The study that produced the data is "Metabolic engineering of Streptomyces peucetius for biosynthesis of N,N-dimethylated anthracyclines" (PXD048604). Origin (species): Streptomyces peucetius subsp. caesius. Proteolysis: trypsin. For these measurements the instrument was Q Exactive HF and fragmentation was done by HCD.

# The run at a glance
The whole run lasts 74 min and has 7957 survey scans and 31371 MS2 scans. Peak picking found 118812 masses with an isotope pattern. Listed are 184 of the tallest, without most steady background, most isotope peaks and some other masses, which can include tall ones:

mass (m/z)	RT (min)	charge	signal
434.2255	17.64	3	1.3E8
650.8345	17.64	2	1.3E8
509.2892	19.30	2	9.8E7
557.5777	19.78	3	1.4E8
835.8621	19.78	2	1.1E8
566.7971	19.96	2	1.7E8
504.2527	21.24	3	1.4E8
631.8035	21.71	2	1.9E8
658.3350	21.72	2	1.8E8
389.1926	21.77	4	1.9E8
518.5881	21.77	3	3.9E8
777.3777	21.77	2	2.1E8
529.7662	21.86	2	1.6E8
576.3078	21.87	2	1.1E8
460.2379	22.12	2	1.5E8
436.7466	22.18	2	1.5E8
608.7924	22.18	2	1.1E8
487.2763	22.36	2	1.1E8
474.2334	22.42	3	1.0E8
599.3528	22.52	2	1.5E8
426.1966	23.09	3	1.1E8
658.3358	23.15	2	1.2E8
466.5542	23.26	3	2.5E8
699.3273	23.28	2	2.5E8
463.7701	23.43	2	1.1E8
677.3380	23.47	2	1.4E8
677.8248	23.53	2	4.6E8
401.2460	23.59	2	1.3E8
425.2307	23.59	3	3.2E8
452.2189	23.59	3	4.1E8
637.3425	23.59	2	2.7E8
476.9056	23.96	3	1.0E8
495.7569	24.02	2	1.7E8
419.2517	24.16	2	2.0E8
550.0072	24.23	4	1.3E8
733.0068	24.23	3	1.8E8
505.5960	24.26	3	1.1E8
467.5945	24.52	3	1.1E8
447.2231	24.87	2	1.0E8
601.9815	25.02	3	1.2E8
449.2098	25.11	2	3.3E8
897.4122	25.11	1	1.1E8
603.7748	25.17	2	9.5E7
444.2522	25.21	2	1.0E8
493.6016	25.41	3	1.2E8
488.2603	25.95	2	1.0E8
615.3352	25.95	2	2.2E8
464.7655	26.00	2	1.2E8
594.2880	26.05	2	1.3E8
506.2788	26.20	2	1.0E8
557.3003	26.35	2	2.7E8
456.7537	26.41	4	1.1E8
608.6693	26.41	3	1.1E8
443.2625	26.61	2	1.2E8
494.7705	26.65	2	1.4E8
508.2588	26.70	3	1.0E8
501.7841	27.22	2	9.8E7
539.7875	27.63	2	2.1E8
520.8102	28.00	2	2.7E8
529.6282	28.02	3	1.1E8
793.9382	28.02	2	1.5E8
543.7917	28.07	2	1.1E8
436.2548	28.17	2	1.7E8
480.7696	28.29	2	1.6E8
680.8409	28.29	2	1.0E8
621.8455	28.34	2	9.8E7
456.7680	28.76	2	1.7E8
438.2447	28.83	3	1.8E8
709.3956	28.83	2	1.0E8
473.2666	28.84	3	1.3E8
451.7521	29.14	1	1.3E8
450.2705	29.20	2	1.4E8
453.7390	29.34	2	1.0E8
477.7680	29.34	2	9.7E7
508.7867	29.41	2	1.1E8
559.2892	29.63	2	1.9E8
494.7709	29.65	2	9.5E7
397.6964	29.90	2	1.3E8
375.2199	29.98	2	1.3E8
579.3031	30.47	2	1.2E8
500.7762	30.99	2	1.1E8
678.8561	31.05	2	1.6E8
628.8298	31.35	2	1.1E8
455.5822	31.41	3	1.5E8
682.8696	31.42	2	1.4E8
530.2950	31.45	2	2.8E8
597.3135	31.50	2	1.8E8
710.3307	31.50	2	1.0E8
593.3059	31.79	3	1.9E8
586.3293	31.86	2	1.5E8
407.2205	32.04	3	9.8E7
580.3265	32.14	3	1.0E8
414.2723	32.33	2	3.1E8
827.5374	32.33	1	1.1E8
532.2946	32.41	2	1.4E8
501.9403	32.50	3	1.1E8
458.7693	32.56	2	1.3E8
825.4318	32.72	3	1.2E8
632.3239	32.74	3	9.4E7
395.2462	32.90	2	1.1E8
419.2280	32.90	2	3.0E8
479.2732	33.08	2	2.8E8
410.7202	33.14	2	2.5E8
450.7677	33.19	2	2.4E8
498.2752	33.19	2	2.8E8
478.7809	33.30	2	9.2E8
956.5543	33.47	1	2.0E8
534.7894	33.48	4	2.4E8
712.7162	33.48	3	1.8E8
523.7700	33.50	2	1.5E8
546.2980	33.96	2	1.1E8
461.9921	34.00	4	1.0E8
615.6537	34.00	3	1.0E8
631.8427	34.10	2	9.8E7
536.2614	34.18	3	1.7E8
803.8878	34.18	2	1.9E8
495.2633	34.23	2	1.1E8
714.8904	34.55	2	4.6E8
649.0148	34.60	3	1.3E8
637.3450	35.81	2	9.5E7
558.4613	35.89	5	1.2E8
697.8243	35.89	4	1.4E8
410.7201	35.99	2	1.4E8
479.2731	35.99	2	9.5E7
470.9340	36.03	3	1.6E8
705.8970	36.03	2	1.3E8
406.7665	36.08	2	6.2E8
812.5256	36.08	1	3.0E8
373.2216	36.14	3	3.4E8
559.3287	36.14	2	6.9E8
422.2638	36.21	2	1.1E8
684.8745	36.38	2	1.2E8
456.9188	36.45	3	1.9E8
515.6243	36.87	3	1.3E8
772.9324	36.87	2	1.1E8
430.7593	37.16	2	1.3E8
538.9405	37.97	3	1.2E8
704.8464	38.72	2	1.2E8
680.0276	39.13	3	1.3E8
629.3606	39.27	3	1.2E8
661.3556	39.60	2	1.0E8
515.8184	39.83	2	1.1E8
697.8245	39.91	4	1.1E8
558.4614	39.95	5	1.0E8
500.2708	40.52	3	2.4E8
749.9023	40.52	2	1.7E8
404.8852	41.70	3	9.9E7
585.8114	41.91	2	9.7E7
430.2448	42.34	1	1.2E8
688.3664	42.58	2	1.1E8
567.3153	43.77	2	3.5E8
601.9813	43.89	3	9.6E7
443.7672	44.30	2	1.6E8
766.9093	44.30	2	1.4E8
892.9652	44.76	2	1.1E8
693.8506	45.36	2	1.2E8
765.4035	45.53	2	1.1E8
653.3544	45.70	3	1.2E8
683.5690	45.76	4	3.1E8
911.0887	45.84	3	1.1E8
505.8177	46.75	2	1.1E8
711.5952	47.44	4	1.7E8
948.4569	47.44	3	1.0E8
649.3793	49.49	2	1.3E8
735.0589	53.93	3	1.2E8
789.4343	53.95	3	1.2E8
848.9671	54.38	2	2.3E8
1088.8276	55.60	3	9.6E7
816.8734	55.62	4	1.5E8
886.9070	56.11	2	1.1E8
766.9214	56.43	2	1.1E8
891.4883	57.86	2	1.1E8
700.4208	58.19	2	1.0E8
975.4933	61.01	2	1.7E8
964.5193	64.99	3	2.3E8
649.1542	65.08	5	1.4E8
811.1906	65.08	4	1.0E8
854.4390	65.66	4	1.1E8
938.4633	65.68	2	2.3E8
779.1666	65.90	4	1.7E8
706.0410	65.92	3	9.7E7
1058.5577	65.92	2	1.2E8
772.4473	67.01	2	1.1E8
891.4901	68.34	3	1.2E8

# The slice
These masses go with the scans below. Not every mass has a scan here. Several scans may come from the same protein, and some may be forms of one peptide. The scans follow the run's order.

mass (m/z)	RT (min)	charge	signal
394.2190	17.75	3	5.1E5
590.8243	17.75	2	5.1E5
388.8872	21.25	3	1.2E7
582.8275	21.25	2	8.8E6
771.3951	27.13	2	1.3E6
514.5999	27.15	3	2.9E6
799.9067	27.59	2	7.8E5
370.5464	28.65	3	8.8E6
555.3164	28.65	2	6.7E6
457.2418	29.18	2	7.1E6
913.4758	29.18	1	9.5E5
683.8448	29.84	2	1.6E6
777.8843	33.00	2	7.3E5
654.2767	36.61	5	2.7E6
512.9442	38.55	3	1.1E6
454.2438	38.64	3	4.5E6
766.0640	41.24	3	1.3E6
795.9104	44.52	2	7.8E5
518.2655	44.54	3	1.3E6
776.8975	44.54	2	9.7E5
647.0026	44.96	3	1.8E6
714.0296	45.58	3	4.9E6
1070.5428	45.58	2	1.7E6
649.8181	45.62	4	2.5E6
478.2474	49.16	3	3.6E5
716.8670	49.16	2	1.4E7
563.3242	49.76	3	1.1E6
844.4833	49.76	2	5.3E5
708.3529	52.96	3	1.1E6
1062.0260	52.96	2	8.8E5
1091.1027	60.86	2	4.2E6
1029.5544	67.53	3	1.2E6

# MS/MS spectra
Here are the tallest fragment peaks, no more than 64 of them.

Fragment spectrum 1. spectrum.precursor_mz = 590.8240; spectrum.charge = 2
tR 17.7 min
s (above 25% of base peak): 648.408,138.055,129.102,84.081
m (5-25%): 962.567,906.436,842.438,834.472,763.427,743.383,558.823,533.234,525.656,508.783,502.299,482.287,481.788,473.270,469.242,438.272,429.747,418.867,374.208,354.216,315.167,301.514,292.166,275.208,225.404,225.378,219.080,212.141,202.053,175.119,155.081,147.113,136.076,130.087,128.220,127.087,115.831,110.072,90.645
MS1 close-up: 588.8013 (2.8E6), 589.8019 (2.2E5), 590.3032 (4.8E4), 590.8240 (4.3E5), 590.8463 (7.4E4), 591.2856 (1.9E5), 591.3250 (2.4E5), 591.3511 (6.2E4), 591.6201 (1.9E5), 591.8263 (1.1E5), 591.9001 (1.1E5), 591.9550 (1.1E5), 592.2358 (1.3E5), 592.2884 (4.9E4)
What each peak is: {"147.113": "y1", "275.208": "y2", "438.272": "y3", "648.408": "y5", "763.427": "y6", "834.472": "y7", "962.567": "y8", "481.788": "y8^2+", "219.080": "b2", "533.234": "b5", "743.383": "b7", "906.436": "b8", "129.102": "y1-H2O", "130.087": "y1-NH3", "473.270": "y8-NH3^2+", "155.081": "b2-CH4SO", "354.216": "b4-CH4SO", "469.242": "b5-CH4SO", "842.438": "b8-CH4SO", "558.823": "precursor-CH4SO^2+", "315.167": "int(KAD)", "374.208": "int(PLY)", "502.299": "int(PLYK)", "84.081": "immonium K-NH3", "136.076": "immonium Y"}
Call: AM(+15.99)KADPLYKK, probability 0.99

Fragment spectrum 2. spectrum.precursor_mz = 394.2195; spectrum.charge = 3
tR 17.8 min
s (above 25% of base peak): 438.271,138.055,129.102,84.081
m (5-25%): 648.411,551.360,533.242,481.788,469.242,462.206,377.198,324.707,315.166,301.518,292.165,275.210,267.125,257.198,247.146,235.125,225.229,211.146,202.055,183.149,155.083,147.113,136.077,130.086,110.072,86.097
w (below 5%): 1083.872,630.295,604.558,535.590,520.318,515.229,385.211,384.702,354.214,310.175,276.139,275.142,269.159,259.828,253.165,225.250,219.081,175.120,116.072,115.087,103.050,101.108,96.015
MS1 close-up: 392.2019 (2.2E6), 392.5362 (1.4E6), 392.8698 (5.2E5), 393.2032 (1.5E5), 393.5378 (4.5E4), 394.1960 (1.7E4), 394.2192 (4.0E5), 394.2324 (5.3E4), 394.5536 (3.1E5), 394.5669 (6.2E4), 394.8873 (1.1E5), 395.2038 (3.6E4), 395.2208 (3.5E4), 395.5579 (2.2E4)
The same neutral mass as scan 1, at another charge and at about the same time. Recurring here: that scan's b2, b5, y1, y2, y3, y5 and y8^2+.
What each peak is: {"147.113": "y1", "275.210": "y2", "438.271": "y3", "551.360": "y4", "648.411": "y5", "324.707": "y5^2+", "481.788": "y8^2+", "219.081": "b2", "533.242": "b5", "267.125": "b5^2+", "630.295": "b6", "129.102": "y1-H2O", "130.086": "y1-NH3", "257.198": "y2-H2O", "155.083": "b2-CH4SO", "354.214": "b4-CH4SO", "469.242": "b5-CH4SO", "515.229": "b5-H2O", "315.166": "int(KAD)", "462.206": "int(M(+15.99)KAD)", "84.081": "immonium K-NH3", "86.097": "immonium L/I", "101.108": "immonium K", "136.077": "immonium Y"}
Call: AM(+15.99)KADPLYKK, probability 0.99

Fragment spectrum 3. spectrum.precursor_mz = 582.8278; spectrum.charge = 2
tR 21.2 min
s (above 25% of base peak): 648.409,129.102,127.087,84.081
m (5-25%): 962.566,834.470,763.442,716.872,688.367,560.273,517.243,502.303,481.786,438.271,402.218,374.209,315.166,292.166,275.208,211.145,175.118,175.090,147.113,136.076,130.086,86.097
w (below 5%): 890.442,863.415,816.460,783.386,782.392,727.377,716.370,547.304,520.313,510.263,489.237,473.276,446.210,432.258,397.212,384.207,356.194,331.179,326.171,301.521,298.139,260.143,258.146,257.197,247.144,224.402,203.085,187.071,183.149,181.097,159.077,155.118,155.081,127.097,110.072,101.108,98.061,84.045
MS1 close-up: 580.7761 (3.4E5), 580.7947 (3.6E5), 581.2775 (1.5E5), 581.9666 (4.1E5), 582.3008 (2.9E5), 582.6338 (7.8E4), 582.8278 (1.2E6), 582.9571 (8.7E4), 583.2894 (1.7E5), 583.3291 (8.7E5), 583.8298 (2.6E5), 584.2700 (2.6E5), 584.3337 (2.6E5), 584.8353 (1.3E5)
Against scan 1, this peptide measures about 15.99 Da lighter. Recurring here: scan 1's y1, y2, y3, y5, y6, y7, y8 and y8^2+. Moved by the same mass: scan 1's b2 to 203.085, b5 to 517.243, b7 to 727.377, b8 to 890.442.
What each peak is: {"147.113": "y1", "275.208": "y2", "438.271": "y3", "648.409": "y5", "763.442": "y6", "834.470": "y7", "962.566": "y8", "481.786": "y8^2+", "547.304": "y9^2+", "203.085": "b2", "331.179": "b3", "402.218": "b4", "517.243": "b5", "727.377": "b7", "890.442": "b8", "129.102": "y1-H2O", "130.086": "y1-NH3", "257.197": "y2-H2O", "816.460": "y7-H2O", "473.276": "y8-NH3^2+", "384.207": "b4-H2O", "175.090": "a2", "315.166": "int(KAD)", "326.171": "int(DPL)", "374.209": "int(PLY)", "489.237": "int(DPLY)", "502.303": "int(PLYK)", "84.081": "immonium K-NH3", "86.097": "immonium L/I", "101.108": "immonium K", "136.076": "immonium Y"}
Call: AMKADPLYKK, probability 0.99

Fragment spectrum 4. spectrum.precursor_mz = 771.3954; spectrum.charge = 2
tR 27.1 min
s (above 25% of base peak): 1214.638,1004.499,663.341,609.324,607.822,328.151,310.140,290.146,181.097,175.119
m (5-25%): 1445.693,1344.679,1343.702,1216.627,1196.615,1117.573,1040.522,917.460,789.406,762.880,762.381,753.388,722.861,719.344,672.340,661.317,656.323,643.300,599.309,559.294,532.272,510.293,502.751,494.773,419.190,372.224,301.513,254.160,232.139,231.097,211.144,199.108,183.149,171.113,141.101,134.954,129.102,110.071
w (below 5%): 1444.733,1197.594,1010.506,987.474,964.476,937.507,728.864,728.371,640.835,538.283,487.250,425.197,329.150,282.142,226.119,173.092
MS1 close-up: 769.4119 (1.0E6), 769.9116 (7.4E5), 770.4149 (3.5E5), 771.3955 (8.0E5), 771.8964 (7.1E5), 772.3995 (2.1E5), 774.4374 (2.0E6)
What each peak is: {"175.119": "y1", "290.146": "y2", "419.190": "y3", "532.272": "y4", "661.317": "y5", "789.406": "y6", "917.460": "y7", "1004.499": "y8", "502.751": "y8^2+", "1117.573": "y9", "559.294": "y9^2+", "1214.638": "y10", "607.822": "y10^2+", "1343.702": "y11", "672.340": "y11^2+", "1444.733": "y12", "722.861": "y12^2+", "199.108": "b2", "328.151": "b3", "425.197": "b4", "538.283": "b5", "753.388": "b7", "1010.506": "b9", "643.300": "y5-H2O", "987.474": "y8-NH3", "1196.615": "y10-H2O", "1197.594": "y10-NH3", "599.309": "y10-NH3^2+", "663.341": "y11-H2O^2+", "181.097": "b2-H2O", "310.140": "b3-H2O", "171.113": "a2", "510.293": "a5", "762.381": "precursor-H2O^2+", "762.880": "precursor-NH3^2+", "183.149": "int(PL-CO)", "211.144": "int(PL)", "231.097": "int(TE)"}
Call: PTEPLSQKEIEDR, probability 0.99

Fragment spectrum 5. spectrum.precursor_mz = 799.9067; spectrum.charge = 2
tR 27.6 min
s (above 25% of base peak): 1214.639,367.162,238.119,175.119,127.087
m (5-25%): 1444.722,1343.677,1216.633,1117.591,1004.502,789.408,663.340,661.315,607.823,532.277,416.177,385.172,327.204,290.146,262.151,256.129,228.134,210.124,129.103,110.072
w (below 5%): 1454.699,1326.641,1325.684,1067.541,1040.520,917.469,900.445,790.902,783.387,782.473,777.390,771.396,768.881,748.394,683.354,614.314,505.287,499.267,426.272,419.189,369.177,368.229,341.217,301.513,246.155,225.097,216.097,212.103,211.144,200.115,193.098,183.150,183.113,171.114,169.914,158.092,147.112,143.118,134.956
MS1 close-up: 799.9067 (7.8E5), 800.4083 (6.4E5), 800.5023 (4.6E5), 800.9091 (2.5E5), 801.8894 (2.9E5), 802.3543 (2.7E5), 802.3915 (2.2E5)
Compared with scan 4, this peptide measures about 57.02 Da heavier. Recurring here: scan 4's y6, y7, y8, y9, y10, y10^2+, y11 and y12. Shifted by that mass: scan 4's b2 to 256.129, b3 to 385.172, b9 to 1067.541.
What each peak is: {"175.119": "y1", "290.146": "y2", "419.189": "y3", "532.277": "y4", "661.315": "y5", "789.408": "y6", "917.469": "y7", "1004.502": "y8", "1117.591": "y9", "1214.639": "y10", "607.823": "y10^2+", "1343.677": "y11", "1444.722": "y12", "256.129": "b2", "385.172": "b3", "1067.541": "b9", "158.092": "y1-NH3", "771.396": "y6-H2O", "900.445": "y7-NH3", "1325.684": "y11-H2O", "1326.641": "y11-NH3", "663.340": "y11-H2O^2+", "238.119": "b2-H2O", "367.162": "b3-H2O", "127.087": "a1", "228.134": "a2", "790.902": "precursor-H2O^2+", "183.150": "int(PL-CO)", "211.144": "int(PL)", "216.097": "int(SQ)"}
Call: (+57.02)-PTEPLSQKEIEDR, probability 0.80

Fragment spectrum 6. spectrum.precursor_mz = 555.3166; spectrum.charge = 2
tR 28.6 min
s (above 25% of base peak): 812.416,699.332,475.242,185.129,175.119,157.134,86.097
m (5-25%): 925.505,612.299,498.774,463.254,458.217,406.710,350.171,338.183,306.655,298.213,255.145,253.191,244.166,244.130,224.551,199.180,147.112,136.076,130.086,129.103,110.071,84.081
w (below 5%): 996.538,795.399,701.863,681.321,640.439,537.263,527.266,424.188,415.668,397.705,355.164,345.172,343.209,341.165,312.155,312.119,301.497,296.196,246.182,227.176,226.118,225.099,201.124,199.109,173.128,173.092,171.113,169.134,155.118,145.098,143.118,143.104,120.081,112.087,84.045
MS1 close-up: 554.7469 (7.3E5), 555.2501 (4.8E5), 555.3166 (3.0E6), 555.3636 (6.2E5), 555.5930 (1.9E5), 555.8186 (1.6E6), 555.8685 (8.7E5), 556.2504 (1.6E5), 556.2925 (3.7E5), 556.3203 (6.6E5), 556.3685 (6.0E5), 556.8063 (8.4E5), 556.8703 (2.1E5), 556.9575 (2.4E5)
What each peak is: {"175.119": "y1", "338.183": "y2", "475.242": "y3", "612.299": "y4", "306.655": "y4^2+", "699.332": "y5", "350.171": "y5^2+", "812.416": "y6", "406.710": "y6^2+", "925.505": "y7", "463.254": "y7^2+", "996.538": "y8", "498.774": "y8^2+", "185.129": "b2", "298.213": "b3", "458.217": "y3-NH3", "681.321": "y5-H2O", "341.165": "y5-H2O^2+", "397.705": "y6-H2O^2+", "157.134": "a2", "173.128": "int(LS-CO)", "199.180": "int(LL-CO)", "201.124": "int(LS)", "225.099": "int(SH)", "227.176": "int(LL)", "86.097": "immonium L/I", "110.071": "immonium H", "112.087": "immonium R-NH3", "136.076": "immonium Y"}
Call: LALLSHHYR, probability 0.99

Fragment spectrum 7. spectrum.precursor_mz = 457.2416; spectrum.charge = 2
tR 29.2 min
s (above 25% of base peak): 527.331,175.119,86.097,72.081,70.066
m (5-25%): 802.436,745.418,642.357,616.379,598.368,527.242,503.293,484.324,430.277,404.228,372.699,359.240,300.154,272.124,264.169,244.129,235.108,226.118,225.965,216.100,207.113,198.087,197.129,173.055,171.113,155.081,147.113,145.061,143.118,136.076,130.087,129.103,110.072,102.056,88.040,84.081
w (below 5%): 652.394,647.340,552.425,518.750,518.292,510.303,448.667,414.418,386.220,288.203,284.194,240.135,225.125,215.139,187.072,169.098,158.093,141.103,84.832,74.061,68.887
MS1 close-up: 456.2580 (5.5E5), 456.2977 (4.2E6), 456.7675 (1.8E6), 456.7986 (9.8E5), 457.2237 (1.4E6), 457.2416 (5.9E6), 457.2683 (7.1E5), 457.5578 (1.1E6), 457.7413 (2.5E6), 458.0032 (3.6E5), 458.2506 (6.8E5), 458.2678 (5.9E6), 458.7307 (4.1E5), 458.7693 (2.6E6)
What each peak is: {"175.119": "y1", "288.203": "y2", "359.240": "y3", "430.277": "y4", "527.331": "y5", "264.169": "y5^2+", "642.357": "y6", "173.055": "b2", "272.124": "b3", "158.093": "y1-NH3", "510.303": "y5-NH3", "88.040": "a1", "145.061": "a2", "244.129": "a3", "141.103": "int(PA-CO)", "169.098": "int(PA)", "240.135": "int(PAA)", "70.066": "immonium P", "72.081": "immonium V", "86.097": "immonium L/I"}
Call: DGVDPAAIR, probability 0.99

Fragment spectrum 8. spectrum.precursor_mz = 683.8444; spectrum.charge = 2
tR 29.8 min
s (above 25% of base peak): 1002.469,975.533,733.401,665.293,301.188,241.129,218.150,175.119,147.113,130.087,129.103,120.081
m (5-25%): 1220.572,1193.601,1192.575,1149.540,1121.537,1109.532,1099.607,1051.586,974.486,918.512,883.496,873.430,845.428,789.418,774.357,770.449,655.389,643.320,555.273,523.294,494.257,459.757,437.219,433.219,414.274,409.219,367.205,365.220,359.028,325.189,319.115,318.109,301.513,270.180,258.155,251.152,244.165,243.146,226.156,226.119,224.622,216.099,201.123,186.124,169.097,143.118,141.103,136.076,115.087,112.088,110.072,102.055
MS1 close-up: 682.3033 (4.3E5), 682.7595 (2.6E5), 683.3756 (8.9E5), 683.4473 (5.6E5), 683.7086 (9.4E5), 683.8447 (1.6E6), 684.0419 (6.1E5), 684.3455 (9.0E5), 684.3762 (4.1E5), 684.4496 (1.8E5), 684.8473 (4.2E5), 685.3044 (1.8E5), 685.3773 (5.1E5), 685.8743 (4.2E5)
What each peak is: {"147.113": "y1", "218.150": "y2", "365.220": "y3", "494.257": "y4", "1109.532": "y11", "555.273": "y11^2+", "258.155": "b2", "643.320": "b7", "774.357": "b8", "873.430": "b9", "437.219": "b9^2+", "1002.469": "b10", "1149.540": "b11", "1220.572": "b12", "129.103": "y1-H2O", "130.087": "y1-NH3", "201.123": "y2-NH3", "241.129": "b2-NH3", "845.428": "a9", "1121.537": "a11", "1192.575": "a12", "102.055": "immonium E", "112.088": "immonium R-NH3", "120.081": "immonium F"}
Call: TRPSGGSMVEFAK, probability 0.99

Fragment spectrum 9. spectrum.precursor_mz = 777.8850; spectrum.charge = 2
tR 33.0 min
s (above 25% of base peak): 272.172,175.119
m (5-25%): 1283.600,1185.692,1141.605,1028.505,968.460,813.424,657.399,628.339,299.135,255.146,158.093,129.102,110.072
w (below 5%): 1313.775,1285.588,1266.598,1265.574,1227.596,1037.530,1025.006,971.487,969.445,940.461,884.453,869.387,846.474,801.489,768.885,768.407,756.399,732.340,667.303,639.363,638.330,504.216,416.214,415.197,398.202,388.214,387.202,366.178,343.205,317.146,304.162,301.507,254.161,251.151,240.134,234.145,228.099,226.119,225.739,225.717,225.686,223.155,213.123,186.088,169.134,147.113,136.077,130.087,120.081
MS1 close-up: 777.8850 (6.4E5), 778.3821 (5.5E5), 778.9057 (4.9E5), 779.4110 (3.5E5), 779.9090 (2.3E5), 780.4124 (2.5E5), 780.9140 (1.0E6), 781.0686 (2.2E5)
What each peak is: {"175.119": "y1", "272.172": "y2", "387.202": "y3", "504.216": "b4", "869.387": "b7", "968.460": "b8", "1283.600": "b11", "158.093": "y1-NH3", "254.161": "y2-H2O", "255.146": "y2-NH3", "1265.574": "b11-H2O", "940.461": "a8", "768.885": "precursor-H2O^2+", "366.178": "int(LDH)", "110.072": "immonium H"}
Call: MDKELDHVLSDPR, probability 0.99

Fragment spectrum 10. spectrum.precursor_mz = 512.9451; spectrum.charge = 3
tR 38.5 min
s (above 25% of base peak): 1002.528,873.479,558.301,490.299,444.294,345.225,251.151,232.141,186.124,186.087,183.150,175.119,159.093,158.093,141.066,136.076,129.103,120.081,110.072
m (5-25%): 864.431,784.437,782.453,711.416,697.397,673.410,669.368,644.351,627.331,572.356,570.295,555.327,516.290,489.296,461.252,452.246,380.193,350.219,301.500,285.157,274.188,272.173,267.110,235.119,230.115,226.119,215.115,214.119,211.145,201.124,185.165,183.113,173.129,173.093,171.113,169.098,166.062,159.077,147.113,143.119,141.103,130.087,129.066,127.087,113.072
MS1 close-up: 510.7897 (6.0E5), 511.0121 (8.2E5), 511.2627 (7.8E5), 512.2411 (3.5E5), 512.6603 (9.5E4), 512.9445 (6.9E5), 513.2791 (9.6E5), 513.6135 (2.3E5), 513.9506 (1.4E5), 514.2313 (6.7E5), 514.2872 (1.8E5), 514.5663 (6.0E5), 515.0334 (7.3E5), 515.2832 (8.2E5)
What each peak is: none made
Call: no peptide assigned

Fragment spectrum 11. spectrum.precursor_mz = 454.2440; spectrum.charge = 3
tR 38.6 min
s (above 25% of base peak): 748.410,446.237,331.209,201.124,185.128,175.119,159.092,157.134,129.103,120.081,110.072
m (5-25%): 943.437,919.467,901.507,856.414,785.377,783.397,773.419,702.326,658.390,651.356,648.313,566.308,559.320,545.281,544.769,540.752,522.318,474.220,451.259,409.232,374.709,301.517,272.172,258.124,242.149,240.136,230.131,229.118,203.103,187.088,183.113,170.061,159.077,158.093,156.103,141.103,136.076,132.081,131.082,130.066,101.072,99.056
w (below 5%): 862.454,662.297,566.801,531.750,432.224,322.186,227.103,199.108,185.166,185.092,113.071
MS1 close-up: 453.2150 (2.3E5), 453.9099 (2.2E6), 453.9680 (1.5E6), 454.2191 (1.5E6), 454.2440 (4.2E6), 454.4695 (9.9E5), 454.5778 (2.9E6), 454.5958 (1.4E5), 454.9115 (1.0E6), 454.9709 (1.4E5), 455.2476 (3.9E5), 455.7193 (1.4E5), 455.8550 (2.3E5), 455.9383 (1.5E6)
What each peak is: none made
Call: none found

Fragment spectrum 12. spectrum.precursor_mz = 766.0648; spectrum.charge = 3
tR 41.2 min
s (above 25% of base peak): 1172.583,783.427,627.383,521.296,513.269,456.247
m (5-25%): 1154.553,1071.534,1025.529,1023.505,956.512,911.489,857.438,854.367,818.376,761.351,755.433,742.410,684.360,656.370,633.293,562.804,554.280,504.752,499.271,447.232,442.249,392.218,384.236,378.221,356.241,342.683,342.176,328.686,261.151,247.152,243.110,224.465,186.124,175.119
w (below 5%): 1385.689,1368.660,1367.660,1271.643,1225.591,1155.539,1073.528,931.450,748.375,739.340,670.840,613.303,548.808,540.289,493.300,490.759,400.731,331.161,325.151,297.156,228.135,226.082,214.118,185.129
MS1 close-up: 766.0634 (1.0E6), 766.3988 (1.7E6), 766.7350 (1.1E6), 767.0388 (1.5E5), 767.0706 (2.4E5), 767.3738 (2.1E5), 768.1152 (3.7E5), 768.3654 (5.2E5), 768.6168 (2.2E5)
What each peak is: {"175.119": "y1", "627.383": "y5", "742.410": "y6", "857.438": "y7", "956.512": "y8", "1071.534": "y9", "1172.583": "y10", "1271.643": "y11", "1385.689": "y12", "384.236": "b3", "521.296": "b4", "261.151": "b4^2+", "684.360": "b5", "342.683": "b5^2+", "783.427": "b6", "392.218": "b6^2+", "911.489": "b7", "456.247": "b7^2+", "1025.529": "b8", "513.269": "b8^2+", "562.804": "b9^2+", "670.840": "b11^2+", "1368.660": "y12-NH3", "748.375": "y13-H2O^2+", "504.752": "b8-NH3^2+", "356.241": "a3", "493.300": "a4", "755.433": "a6", "186.124": "int(NV-CO)", "214.118": "int(NV)", "228.135": "int(QV)", "243.110": "int(QN)", "342.176": "int(VQN)", "499.271": "int(VHYV)"}
Call: RQVHYVQNVTDVDDPLLER, probability 0.99

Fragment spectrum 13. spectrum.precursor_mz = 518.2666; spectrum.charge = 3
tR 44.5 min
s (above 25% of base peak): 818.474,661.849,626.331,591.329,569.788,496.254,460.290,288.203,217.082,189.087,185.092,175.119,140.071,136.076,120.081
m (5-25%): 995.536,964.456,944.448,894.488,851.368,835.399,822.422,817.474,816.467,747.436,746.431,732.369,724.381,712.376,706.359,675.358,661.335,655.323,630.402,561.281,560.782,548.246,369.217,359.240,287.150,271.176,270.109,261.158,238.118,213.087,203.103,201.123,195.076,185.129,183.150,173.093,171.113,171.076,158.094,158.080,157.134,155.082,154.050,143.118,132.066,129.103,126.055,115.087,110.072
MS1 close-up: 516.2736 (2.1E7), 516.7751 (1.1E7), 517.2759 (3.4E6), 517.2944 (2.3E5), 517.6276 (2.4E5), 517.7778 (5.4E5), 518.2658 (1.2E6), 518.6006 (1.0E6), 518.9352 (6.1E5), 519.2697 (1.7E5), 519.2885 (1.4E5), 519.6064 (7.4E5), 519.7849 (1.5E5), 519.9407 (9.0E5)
What each peak is: {"175.119": "y1", "288.203": "y2", "359.240": "y3", "460.290": "y4", "591.329": "y5", "706.359": "y6", "835.399": "y7", "496.254": "y8^2+", "569.788": "y9^2+", "626.331": "y10^2+", "661.849": "y11^2+", "712.376": "y12^2+", "158.094": "y1-NH3", "271.176": "y2-NH3", "560.782": "y9-H2O^2+", "213.087": "b2-H2O", "944.448": "b8-H2O", "203.103": "a2", "155.082": "int(TA-H2O)", "157.134": "int(AL-CO)", "173.093": "int(TA)", "185.129": "int(AL)", "261.158": "int(LF)", "548.246": "int(FRED)", "120.081": "immonium F", "561.281": "y9-H2O^2+ isotope"}
Call: ETALFREDMTALR, probability 0.99

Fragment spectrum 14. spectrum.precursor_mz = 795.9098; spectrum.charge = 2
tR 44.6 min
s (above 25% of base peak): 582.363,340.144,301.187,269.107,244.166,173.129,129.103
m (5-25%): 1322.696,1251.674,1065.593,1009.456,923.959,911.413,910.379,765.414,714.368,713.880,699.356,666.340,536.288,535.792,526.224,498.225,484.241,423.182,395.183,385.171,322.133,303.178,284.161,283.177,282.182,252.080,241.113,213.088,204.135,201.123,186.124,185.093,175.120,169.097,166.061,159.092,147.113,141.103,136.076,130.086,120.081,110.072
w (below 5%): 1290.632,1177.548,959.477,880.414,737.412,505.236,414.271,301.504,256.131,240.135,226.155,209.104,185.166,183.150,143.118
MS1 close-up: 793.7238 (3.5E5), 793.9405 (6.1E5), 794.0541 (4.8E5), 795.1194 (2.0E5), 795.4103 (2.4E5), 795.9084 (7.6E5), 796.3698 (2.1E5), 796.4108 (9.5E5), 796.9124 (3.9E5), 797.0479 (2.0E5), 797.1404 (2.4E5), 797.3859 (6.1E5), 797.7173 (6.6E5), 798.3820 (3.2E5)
What each peak is: {"147.113": "y1", "204.135": "y2", "301.187": "y3", "414.271": "y4", "582.363": "y6", "1065.593": "y11", "1251.674": "y12", "269.107": "b2", "340.144": "b3", "526.224": "b4", "1009.456": "b9", "505.236": "b9^2+", "1177.548": "b11", "1290.632": "b12", "129.103": "y1-H2O", "130.086": "y1-NH3", "186.124": "y2-H2O", "283.177": "y3-H2O", "284.161": "y3-NH3", "322.133": "b3-H2O", "241.113": "a2", "498.225": "a4", "141.103": "int(PA-CO)", "169.097": "int(PA)", "209.104": "int(HA)", "256.131": "int(PAS)", "282.182": "int(PAL)", "385.171": "int(PASE)", "395.183": "int(HAW)", "484.241": "int(PASEV)", "110.072": "immonium H", "159.092": "immonium W"}
Call: MHAWPASEVPALPGK, probability 0.99

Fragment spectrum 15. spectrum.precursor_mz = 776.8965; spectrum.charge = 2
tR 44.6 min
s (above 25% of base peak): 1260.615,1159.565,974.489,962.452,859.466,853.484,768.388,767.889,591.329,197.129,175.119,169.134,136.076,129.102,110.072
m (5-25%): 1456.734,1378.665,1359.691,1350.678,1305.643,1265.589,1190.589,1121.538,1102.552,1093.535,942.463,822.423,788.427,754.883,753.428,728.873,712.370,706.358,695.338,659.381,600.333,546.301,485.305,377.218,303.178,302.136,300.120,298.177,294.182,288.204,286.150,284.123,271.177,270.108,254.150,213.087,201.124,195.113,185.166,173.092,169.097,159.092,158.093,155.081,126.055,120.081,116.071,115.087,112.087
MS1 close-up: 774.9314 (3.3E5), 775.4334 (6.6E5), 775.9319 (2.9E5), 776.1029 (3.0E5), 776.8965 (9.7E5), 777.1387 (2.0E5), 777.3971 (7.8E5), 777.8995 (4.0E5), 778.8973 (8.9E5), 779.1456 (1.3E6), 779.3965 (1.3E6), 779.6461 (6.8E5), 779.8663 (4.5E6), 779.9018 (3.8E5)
The same neutral mass as scan 13, in a different charge state and at about the same time. Shared peaks include scan 13's y1, y2, y5, y6 and y12^2+.
What each peak is: {"175.119": "y1", "288.204": "y2", "591.329": "y5", "706.358": "y6", "712.370": "y12^2+", "302.136": "b3", "962.452": "b8", "1265.589": "b11", "1378.665": "b12", "158.093": "y1-NH3", "271.177": "y2-NH3", "974.489": "y8-NH3", "1121.538": "y9-NH3", "213.087": "b2-H2O", "284.123": "b3-H2O", "1350.678": "a12", "767.889": "precursor-H2O^2+", "768.388": "precursor-NH3^2+", "546.301": "int(LFRE)", "112.087": "immonium R-NH3", "120.081": "immonium F"}
Call: ETALFREDMTALR, probability 0.99

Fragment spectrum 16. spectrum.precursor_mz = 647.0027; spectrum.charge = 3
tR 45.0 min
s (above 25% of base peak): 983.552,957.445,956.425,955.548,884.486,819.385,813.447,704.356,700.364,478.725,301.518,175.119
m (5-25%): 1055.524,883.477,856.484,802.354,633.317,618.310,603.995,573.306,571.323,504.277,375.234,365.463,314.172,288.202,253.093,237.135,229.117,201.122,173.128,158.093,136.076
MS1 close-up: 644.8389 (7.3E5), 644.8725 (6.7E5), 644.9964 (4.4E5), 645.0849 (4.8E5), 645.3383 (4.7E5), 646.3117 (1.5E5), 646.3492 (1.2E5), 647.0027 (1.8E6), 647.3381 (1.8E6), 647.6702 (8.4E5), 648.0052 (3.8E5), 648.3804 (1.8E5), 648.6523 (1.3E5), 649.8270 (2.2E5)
What each peak is: {"175.119": "y1", "288.202": "y2", "375.234": "y3", "504.277": "y4", "633.317": "y5", "704.356": "y6", "819.385": "y7", "478.725": "y8^2+", "1055.524": "y9", "571.323": "b5", "700.364": "b6", "813.447": "b7", "884.486": "b8", "983.552": "b9", "158.093": "y1-NH3", "802.354": "y7-NH3", "856.484": "a8", "173.128": "int(SL-CO)", "201.122": "int(SL)", "237.135": "int(VH)", "253.093": "int(HD)", "314.172": "int(AEL)"}
Call: ERLTAELAVHDAEESLR, probability 0.99

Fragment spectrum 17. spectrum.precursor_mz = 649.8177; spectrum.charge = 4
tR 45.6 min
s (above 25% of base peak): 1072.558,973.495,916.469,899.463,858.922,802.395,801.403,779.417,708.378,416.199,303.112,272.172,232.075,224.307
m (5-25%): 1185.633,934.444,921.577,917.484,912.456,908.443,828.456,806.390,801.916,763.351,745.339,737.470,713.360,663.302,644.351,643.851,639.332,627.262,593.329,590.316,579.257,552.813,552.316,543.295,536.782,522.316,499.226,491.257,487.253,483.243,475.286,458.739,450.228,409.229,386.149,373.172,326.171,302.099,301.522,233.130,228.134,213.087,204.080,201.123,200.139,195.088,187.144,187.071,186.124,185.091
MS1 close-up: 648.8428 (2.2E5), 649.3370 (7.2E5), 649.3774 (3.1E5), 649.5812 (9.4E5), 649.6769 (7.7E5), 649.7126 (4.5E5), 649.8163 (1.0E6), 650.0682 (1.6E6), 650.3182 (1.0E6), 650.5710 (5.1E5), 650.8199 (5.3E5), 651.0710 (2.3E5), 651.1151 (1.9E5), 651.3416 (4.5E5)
What each peak is: {"272.172": "y2", "409.229": "y3", "522.316": "y4", "708.378": "y6", "779.417": "y7", "916.469": "y8", "458.739": "y8^2+", "973.495": "y9", "487.253": "y9^2+", "1072.558": "y10", "536.782": "y10^2+", "1185.633": "y11", "593.329": "y11^2+", "643.851": "y12^2+", "801.403": "y15^2+", "858.922": "y16^2+", "908.443": "y17^2+", "232.075": "b2", "303.112": "b3", "416.199": "b4", "579.257": "b5", "899.463": "y8-NH3", "450.228": "y8-NH3^2+", "763.351": "b7-H2O", "204.080": "a2", "187.071": "int(GE)", "195.088": "int(GH)", "201.123": "int(TV)", "302.099": "int(DGE)", "373.172": "int(TVDG)", "644.351": "y12^2+ isotope"}
Call: C(+57.02)AALYTTVDGEETLVGHAGELHPR, probability 0.99

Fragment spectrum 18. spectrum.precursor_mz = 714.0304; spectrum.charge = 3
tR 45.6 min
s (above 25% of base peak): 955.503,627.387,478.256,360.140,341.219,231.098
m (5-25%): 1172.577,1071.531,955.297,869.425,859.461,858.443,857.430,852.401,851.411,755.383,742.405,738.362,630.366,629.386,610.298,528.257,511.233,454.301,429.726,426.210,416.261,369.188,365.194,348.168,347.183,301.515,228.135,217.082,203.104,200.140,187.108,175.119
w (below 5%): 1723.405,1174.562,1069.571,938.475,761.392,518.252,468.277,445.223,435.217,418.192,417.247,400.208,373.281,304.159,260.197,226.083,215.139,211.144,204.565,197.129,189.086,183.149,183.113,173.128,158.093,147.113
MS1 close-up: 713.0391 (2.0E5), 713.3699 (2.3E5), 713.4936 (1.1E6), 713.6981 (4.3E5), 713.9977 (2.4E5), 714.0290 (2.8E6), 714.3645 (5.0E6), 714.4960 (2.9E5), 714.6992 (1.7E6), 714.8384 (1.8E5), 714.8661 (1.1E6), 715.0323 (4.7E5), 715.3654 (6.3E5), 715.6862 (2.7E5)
Compared with scan 12, this peptide measures about 156.10 Da lighter. Shared peaks include scan 12's y1, y5, y6, y7, y9 and y10. Shifted by that mass: that scan's b3 to 228.135 (b2 here), b4 to 365.194 (b3 here), b5 to 528.257 (b4 here), b7 to 755.383 (b6 here), b8 to 869.425 (b7 here).
What each peak is: {"175.119": "y1", "304.159": "y2", "417.247": "y3", "627.387": "y5", "742.405": "y6", "857.430": "y7", "1071.531": "y9", "1172.577": "y10", "228.135": "b2", "365.194": "b3", "528.257": "b4", "755.383": "b6", "869.425": "b7", "435.217": "b7^2+", "158.093": "y1-NH3", "347.183": "b3-H2O", "348.168": "b3-NH3", "511.233": "b4-NH3", "610.298": "b5-NH3", "738.362": "b6-NH3", "369.188": "b6-H2O^2+", "851.411": "b7-H2O", "852.401": "b7-NH3", "426.210": "b7-H2O^2+", "200.140": "a2", "183.149": "int(PL-CO)", "189.086": "int(TD-CO)", "211.144": "int(PL)", "217.082": "int(TD)"}
Call: QVHYVQNVTDVDDPLLER, probability 0.99

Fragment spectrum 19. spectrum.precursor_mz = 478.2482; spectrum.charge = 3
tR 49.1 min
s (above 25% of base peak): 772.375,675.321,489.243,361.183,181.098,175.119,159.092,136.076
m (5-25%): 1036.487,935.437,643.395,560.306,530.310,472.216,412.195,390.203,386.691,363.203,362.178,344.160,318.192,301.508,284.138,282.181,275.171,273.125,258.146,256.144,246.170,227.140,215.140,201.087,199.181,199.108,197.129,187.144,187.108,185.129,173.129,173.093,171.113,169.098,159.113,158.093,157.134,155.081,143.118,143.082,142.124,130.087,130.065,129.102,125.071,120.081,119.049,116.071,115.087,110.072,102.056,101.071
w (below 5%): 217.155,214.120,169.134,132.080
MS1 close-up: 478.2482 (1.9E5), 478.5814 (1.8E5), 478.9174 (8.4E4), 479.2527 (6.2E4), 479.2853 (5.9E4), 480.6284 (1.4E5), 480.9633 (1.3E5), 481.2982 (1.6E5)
What each peak is: {"175.119": "y1", "361.183": "y3", "181.098": "y3^2+", "489.243": "y4", "675.321": "y5", "772.375": "y6", "386.691": "y6^2+", "935.437": "y7", "1036.487": "y8", "187.108": "b2", "158.093": "y1-NH3", "344.160": "y3-NH3", "472.216": "y4-NH3", "169.098": "b2-H2O", "282.181": "b3-H2O", "159.113": "a2", "171.113": "int(PT-CO)", "199.108": "int(PT)", "256.144": "int(PW-CO)", "284.138": "int(PW)", "412.195": "int(PWQ)", "101.071": "immonium Q", "102.056": "immonium E", "136.076": "immonium Y", "159.092": "immonium W"}
Call: VSLPTYPWQGER, probability 0.99

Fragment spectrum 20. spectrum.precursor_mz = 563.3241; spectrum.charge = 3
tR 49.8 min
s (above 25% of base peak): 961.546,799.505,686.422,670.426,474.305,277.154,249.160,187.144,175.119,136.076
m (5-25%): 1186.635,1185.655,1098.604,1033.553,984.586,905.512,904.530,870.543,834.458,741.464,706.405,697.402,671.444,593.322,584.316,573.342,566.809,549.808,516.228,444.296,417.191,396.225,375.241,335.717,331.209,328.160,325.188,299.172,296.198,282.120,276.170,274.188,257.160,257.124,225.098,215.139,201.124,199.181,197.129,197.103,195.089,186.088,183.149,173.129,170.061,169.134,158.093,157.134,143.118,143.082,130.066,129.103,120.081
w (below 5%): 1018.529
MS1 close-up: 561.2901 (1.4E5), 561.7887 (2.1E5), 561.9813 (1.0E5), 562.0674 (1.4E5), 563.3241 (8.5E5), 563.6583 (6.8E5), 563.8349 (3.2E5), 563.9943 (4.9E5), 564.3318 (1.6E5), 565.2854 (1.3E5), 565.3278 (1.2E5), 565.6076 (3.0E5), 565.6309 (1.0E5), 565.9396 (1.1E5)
What each peak is: {"175.119": "y1", "274.188": "y2", "375.241": "y3", "474.305": "y4", "670.426": "y6", "335.717": "y6^2+", "741.464": "y7", "904.530": "y8", "961.546": "y9", "1098.604": "y10", "549.808": "y10^2+", "1185.655": "y11", "593.322": "y11^2+", "706.405": "y13^2+", "277.154": "b2", "1018.529": "b9", "158.093": "y1-NH3", "257.160": "y2-NH3", "584.316": "y11-H2O^2+", "697.402": "y13-H2O^2+", "249.160": "a2", "169.134": "int(PV-CO)", "173.129": "int(LS-CO)", "195.089": "int(HG)", "197.103": "int(SH-CO)", "197.129": "int(PV)", "201.124": "int(LS)", "225.098": "int(SH)", "282.120": "int(SHG)", "296.198": "int(PVV)", "136.076": "immonium Y"}
Call: IYLLSHGYAPVVTVR, probability 0.99
Probable second peptide in the scan: AANALLELGVR [z=2] - b2 143.082, b3 257.124, b4 328.160, y3 331.209, y4 444.296, y6 686.422, y7 799.505, y8 870.543, y9 984.586

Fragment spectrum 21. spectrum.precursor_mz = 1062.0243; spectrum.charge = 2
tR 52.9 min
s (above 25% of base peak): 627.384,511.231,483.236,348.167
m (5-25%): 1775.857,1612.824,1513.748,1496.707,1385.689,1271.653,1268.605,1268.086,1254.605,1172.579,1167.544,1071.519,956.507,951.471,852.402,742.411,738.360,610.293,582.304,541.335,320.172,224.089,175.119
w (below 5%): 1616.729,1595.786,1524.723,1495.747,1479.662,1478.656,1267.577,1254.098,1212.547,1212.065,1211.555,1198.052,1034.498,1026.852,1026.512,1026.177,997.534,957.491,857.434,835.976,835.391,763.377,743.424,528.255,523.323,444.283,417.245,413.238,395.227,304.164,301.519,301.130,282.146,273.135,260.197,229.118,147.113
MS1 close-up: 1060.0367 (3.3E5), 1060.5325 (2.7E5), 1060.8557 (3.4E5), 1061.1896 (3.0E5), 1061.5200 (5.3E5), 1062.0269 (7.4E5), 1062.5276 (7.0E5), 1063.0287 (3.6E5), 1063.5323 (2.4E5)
Against scan 18, the neutral mass is about 17.04 Da lighter. Shared peaks include that scan's y1, y2, y3, y5, y6, y7, y9 and y10. Moved by the same mass: that scan's b3 to 348.167, b4 to 511.231, b6 to 738.360, b7 to 852.402.
What each peak is: {"175.119": "y1", "304.164": "y2", "417.245": "y3", "627.384": "y5", "742.411": "y6", "857.434": "y7", "956.507": "y8", "1071.519": "y9", "1172.579": "y10", "1271.653": "y11", "1385.689": "y12", "1513.748": "y13", "1612.824": "y14", "348.167": "b3", "511.231": "b4", "610.293": "b5", "738.360": "b6", "852.402": "b7", "951.471": "b8", "1167.544": "b10", "1254.605": "y11-NH3", "1495.747": "y13-H2O", "1496.707": "y13-NH3", "1595.786": "y14-NH3", "1034.498": "b9-H2O", "1478.656": "b13-H2O", "320.172": "a3", "483.236": "a4", "582.304": "a5", "273.135": "int(HY-CO)", "301.130": "int(HY)", "528.255": "int(HYVQ)", "1479.662": "b13-H2O isotope"}
Call: (-17.03)-QVHYVQNVTDVDDPLLER, probability 0.99

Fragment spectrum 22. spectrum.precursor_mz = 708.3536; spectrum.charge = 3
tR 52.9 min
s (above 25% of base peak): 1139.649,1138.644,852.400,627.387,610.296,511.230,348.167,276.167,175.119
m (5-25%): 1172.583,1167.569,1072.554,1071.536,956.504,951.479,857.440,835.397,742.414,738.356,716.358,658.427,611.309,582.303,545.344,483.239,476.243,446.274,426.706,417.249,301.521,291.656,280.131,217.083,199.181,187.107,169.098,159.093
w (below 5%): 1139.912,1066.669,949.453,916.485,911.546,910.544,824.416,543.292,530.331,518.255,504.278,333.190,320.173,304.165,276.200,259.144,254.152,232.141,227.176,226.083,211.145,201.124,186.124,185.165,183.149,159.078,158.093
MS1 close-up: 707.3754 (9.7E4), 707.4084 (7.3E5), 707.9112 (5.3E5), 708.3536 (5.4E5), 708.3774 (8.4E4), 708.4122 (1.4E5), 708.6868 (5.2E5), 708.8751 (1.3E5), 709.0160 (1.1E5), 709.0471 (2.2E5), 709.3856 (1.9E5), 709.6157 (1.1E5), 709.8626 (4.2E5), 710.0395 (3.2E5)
The same neutral mass as scan 21, in a different charge state and at about the same time. Shared peaks include that scan's y2, y3, y5, y6, y7, y8, y9 and y10.
What each peak is: {"175.119": "y1", "304.165": "y2", "417.249": "y3", "530.331": "y4", "627.387": "y5", "742.414": "y6", "857.440": "y7", "956.504": "y8", "1071.536": "y9", "1172.583": "y10", "348.167": "b3", "511.230": "b4", "610.296": "b5", "738.356": "b6", "852.400": "b7", "426.706": "b7^2+", "951.479": "b8", "476.243": "b8^2+", "158.093": "y1-NH3", "518.255": "b9-NH3^2+", "320.173": "a3", "483.239": "a4", "582.303": "a5", "183.149": "int(PL-CO)", "199.181": "int(LL-CO)", "201.124": "int(VT)", "211.145": "int(PL)", "217.083": "int(TD)", "227.176": "int(LL)"}
Call: (-17.03)-QVHYVQNVTDVDDPLLER, probability 0.99

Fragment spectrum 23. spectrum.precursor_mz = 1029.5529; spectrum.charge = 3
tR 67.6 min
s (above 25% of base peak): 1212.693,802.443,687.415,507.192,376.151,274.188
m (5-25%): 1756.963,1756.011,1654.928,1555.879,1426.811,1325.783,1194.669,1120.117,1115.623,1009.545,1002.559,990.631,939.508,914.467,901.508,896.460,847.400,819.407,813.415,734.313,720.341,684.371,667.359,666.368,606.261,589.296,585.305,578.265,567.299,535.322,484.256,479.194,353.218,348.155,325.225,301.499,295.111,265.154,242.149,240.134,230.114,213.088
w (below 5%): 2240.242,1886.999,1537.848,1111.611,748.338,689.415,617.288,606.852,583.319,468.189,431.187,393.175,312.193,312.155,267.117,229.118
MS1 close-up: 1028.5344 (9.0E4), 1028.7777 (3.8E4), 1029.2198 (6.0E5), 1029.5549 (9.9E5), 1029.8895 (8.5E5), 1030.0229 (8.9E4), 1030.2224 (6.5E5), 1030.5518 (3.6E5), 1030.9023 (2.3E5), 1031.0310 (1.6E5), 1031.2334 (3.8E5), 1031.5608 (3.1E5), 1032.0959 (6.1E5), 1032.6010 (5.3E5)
What each peak is: {"274.188": "y2", "687.415": "y6", "802.443": "y7", "901.508": "y8", "1002.559": "y9", "1115.623": "y10", "1212.693": "y11", "606.852": "y11^2+", "1325.783": "y12", "1426.811": "y13", "1555.879": "y14", "1654.928": "y15", "1756.011": "y16", "1886.999": "y17", "1120.117": "y21^2+", "242.149": "b3", "617.288": "b6", "748.338": "b7", "847.400": "b8", "1194.669": "y11-H2O", "1537.848": "y14-H2O", "1111.611": "y21-NH3^2+", "589.296": "a6", "720.341": "a7", "819.407": "a8", "213.088": "int(PD)", "229.118": "int(VE)", "240.134": "int(PAA)", "267.117": "int(YM-CO)", "295.111": "int(YM)", "312.193": "int(TLP)", "353.218": "int(PAAL)", "376.151": "int(PDY)", "484.256": "int(PAALM)", "507.192": "int(PDYM)", "585.305": "int(PAALMT)", "606.261": "int(PDYMV)"}
Call: AGLPDYMVPAALMTVETLPLTVN(+0.98)GKLDVR isolated at M+1, probability 0.45

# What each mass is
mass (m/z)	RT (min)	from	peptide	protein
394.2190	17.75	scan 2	AM(+15.99)KADPLYKK	-
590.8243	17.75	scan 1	AM(+15.99)KADPLYKK	-
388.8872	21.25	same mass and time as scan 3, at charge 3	AMKADPLYKK	-
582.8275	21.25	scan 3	AMKADPLYKK	-
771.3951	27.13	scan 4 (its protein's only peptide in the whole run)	PTEPLSQKEIEDR	Putative pterin-4-alpha-carbinolamine dehydratase (A0ABY6IH66) (rests on one peptide)
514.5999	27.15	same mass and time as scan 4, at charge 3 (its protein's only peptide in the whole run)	PTEPLSQKEIEDR	Putative pterin-4-alpha-carbinolamine dehydratase (A0ABY6IH66) (rests on one peptide)
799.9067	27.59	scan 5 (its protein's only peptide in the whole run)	(+57.02)-PTEPLSQKEIEDR (uncertain)	Putative pterin-4-alpha-carbinolamine dehydratase (A0ABY6IH66), if the peptide is right (rests on one peptide)
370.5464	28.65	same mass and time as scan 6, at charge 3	LALLSHHYR	mshC
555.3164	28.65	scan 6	LALLSHHYR	mshC
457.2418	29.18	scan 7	DGVDPAAIR	mshC
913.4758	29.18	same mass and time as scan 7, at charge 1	DGVDPAAIR	mshC
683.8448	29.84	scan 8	TRPSGGSMVEFAK	-
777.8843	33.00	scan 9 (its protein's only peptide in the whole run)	MDKELDHVLSDPR	TerD family protein (A0ABY6I3G0) (rests on one peptide)
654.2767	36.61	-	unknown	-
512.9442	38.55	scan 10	unknown	-
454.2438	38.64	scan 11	unknown	-
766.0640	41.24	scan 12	RQVHYVQNVTDVDDPLLER	mshC
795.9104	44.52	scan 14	MHAWPASEVPALPGK	mshC
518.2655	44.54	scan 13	ETALFREDMTALR	mshC
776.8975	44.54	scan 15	ETALFREDMTALR	mshC
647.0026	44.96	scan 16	ERLTAELAVHDAEESLR	-
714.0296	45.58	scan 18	QVHYVQNVTDVDDPLLER	mshC
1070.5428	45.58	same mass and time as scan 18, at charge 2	QVHYVQNVTDVDDPLLER	mshC
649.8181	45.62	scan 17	C(+57.02)AALYTTVDGEETLVGHAGELHPR	-
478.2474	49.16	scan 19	VSLPTYPWQGER	-
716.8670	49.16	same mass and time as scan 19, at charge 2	VSLPTYPWQGER	-
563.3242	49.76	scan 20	IYLLSHGYAPVVTVR	-
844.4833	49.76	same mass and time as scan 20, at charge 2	IYLLSHGYAPVVTVR	-
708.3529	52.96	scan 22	(-17.03)-QVHYVQNVTDVDDPLLER	mshC
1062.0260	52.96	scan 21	(-17.03)-QVHYVQNVTDVDDPLLER	mshC
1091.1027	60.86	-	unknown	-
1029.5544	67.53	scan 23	AGLPDYMVPAALMTVETLPLTVN(+0.98)GKLDVR isolated at M+1 (only a guess)	-

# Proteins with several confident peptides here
- Scans 6, 7, 12, 13, 14, 15, 18, 21 and 22: 6 peptides of L-cysteine:1D-myo-inositol 2-amino-2-deoxy-alpha-D-glucopyranoside ligase (mshC, A0ABY6I669). These scans cover residues 1-15, 74-92, 107-119 and 303-320 of its 409 residues.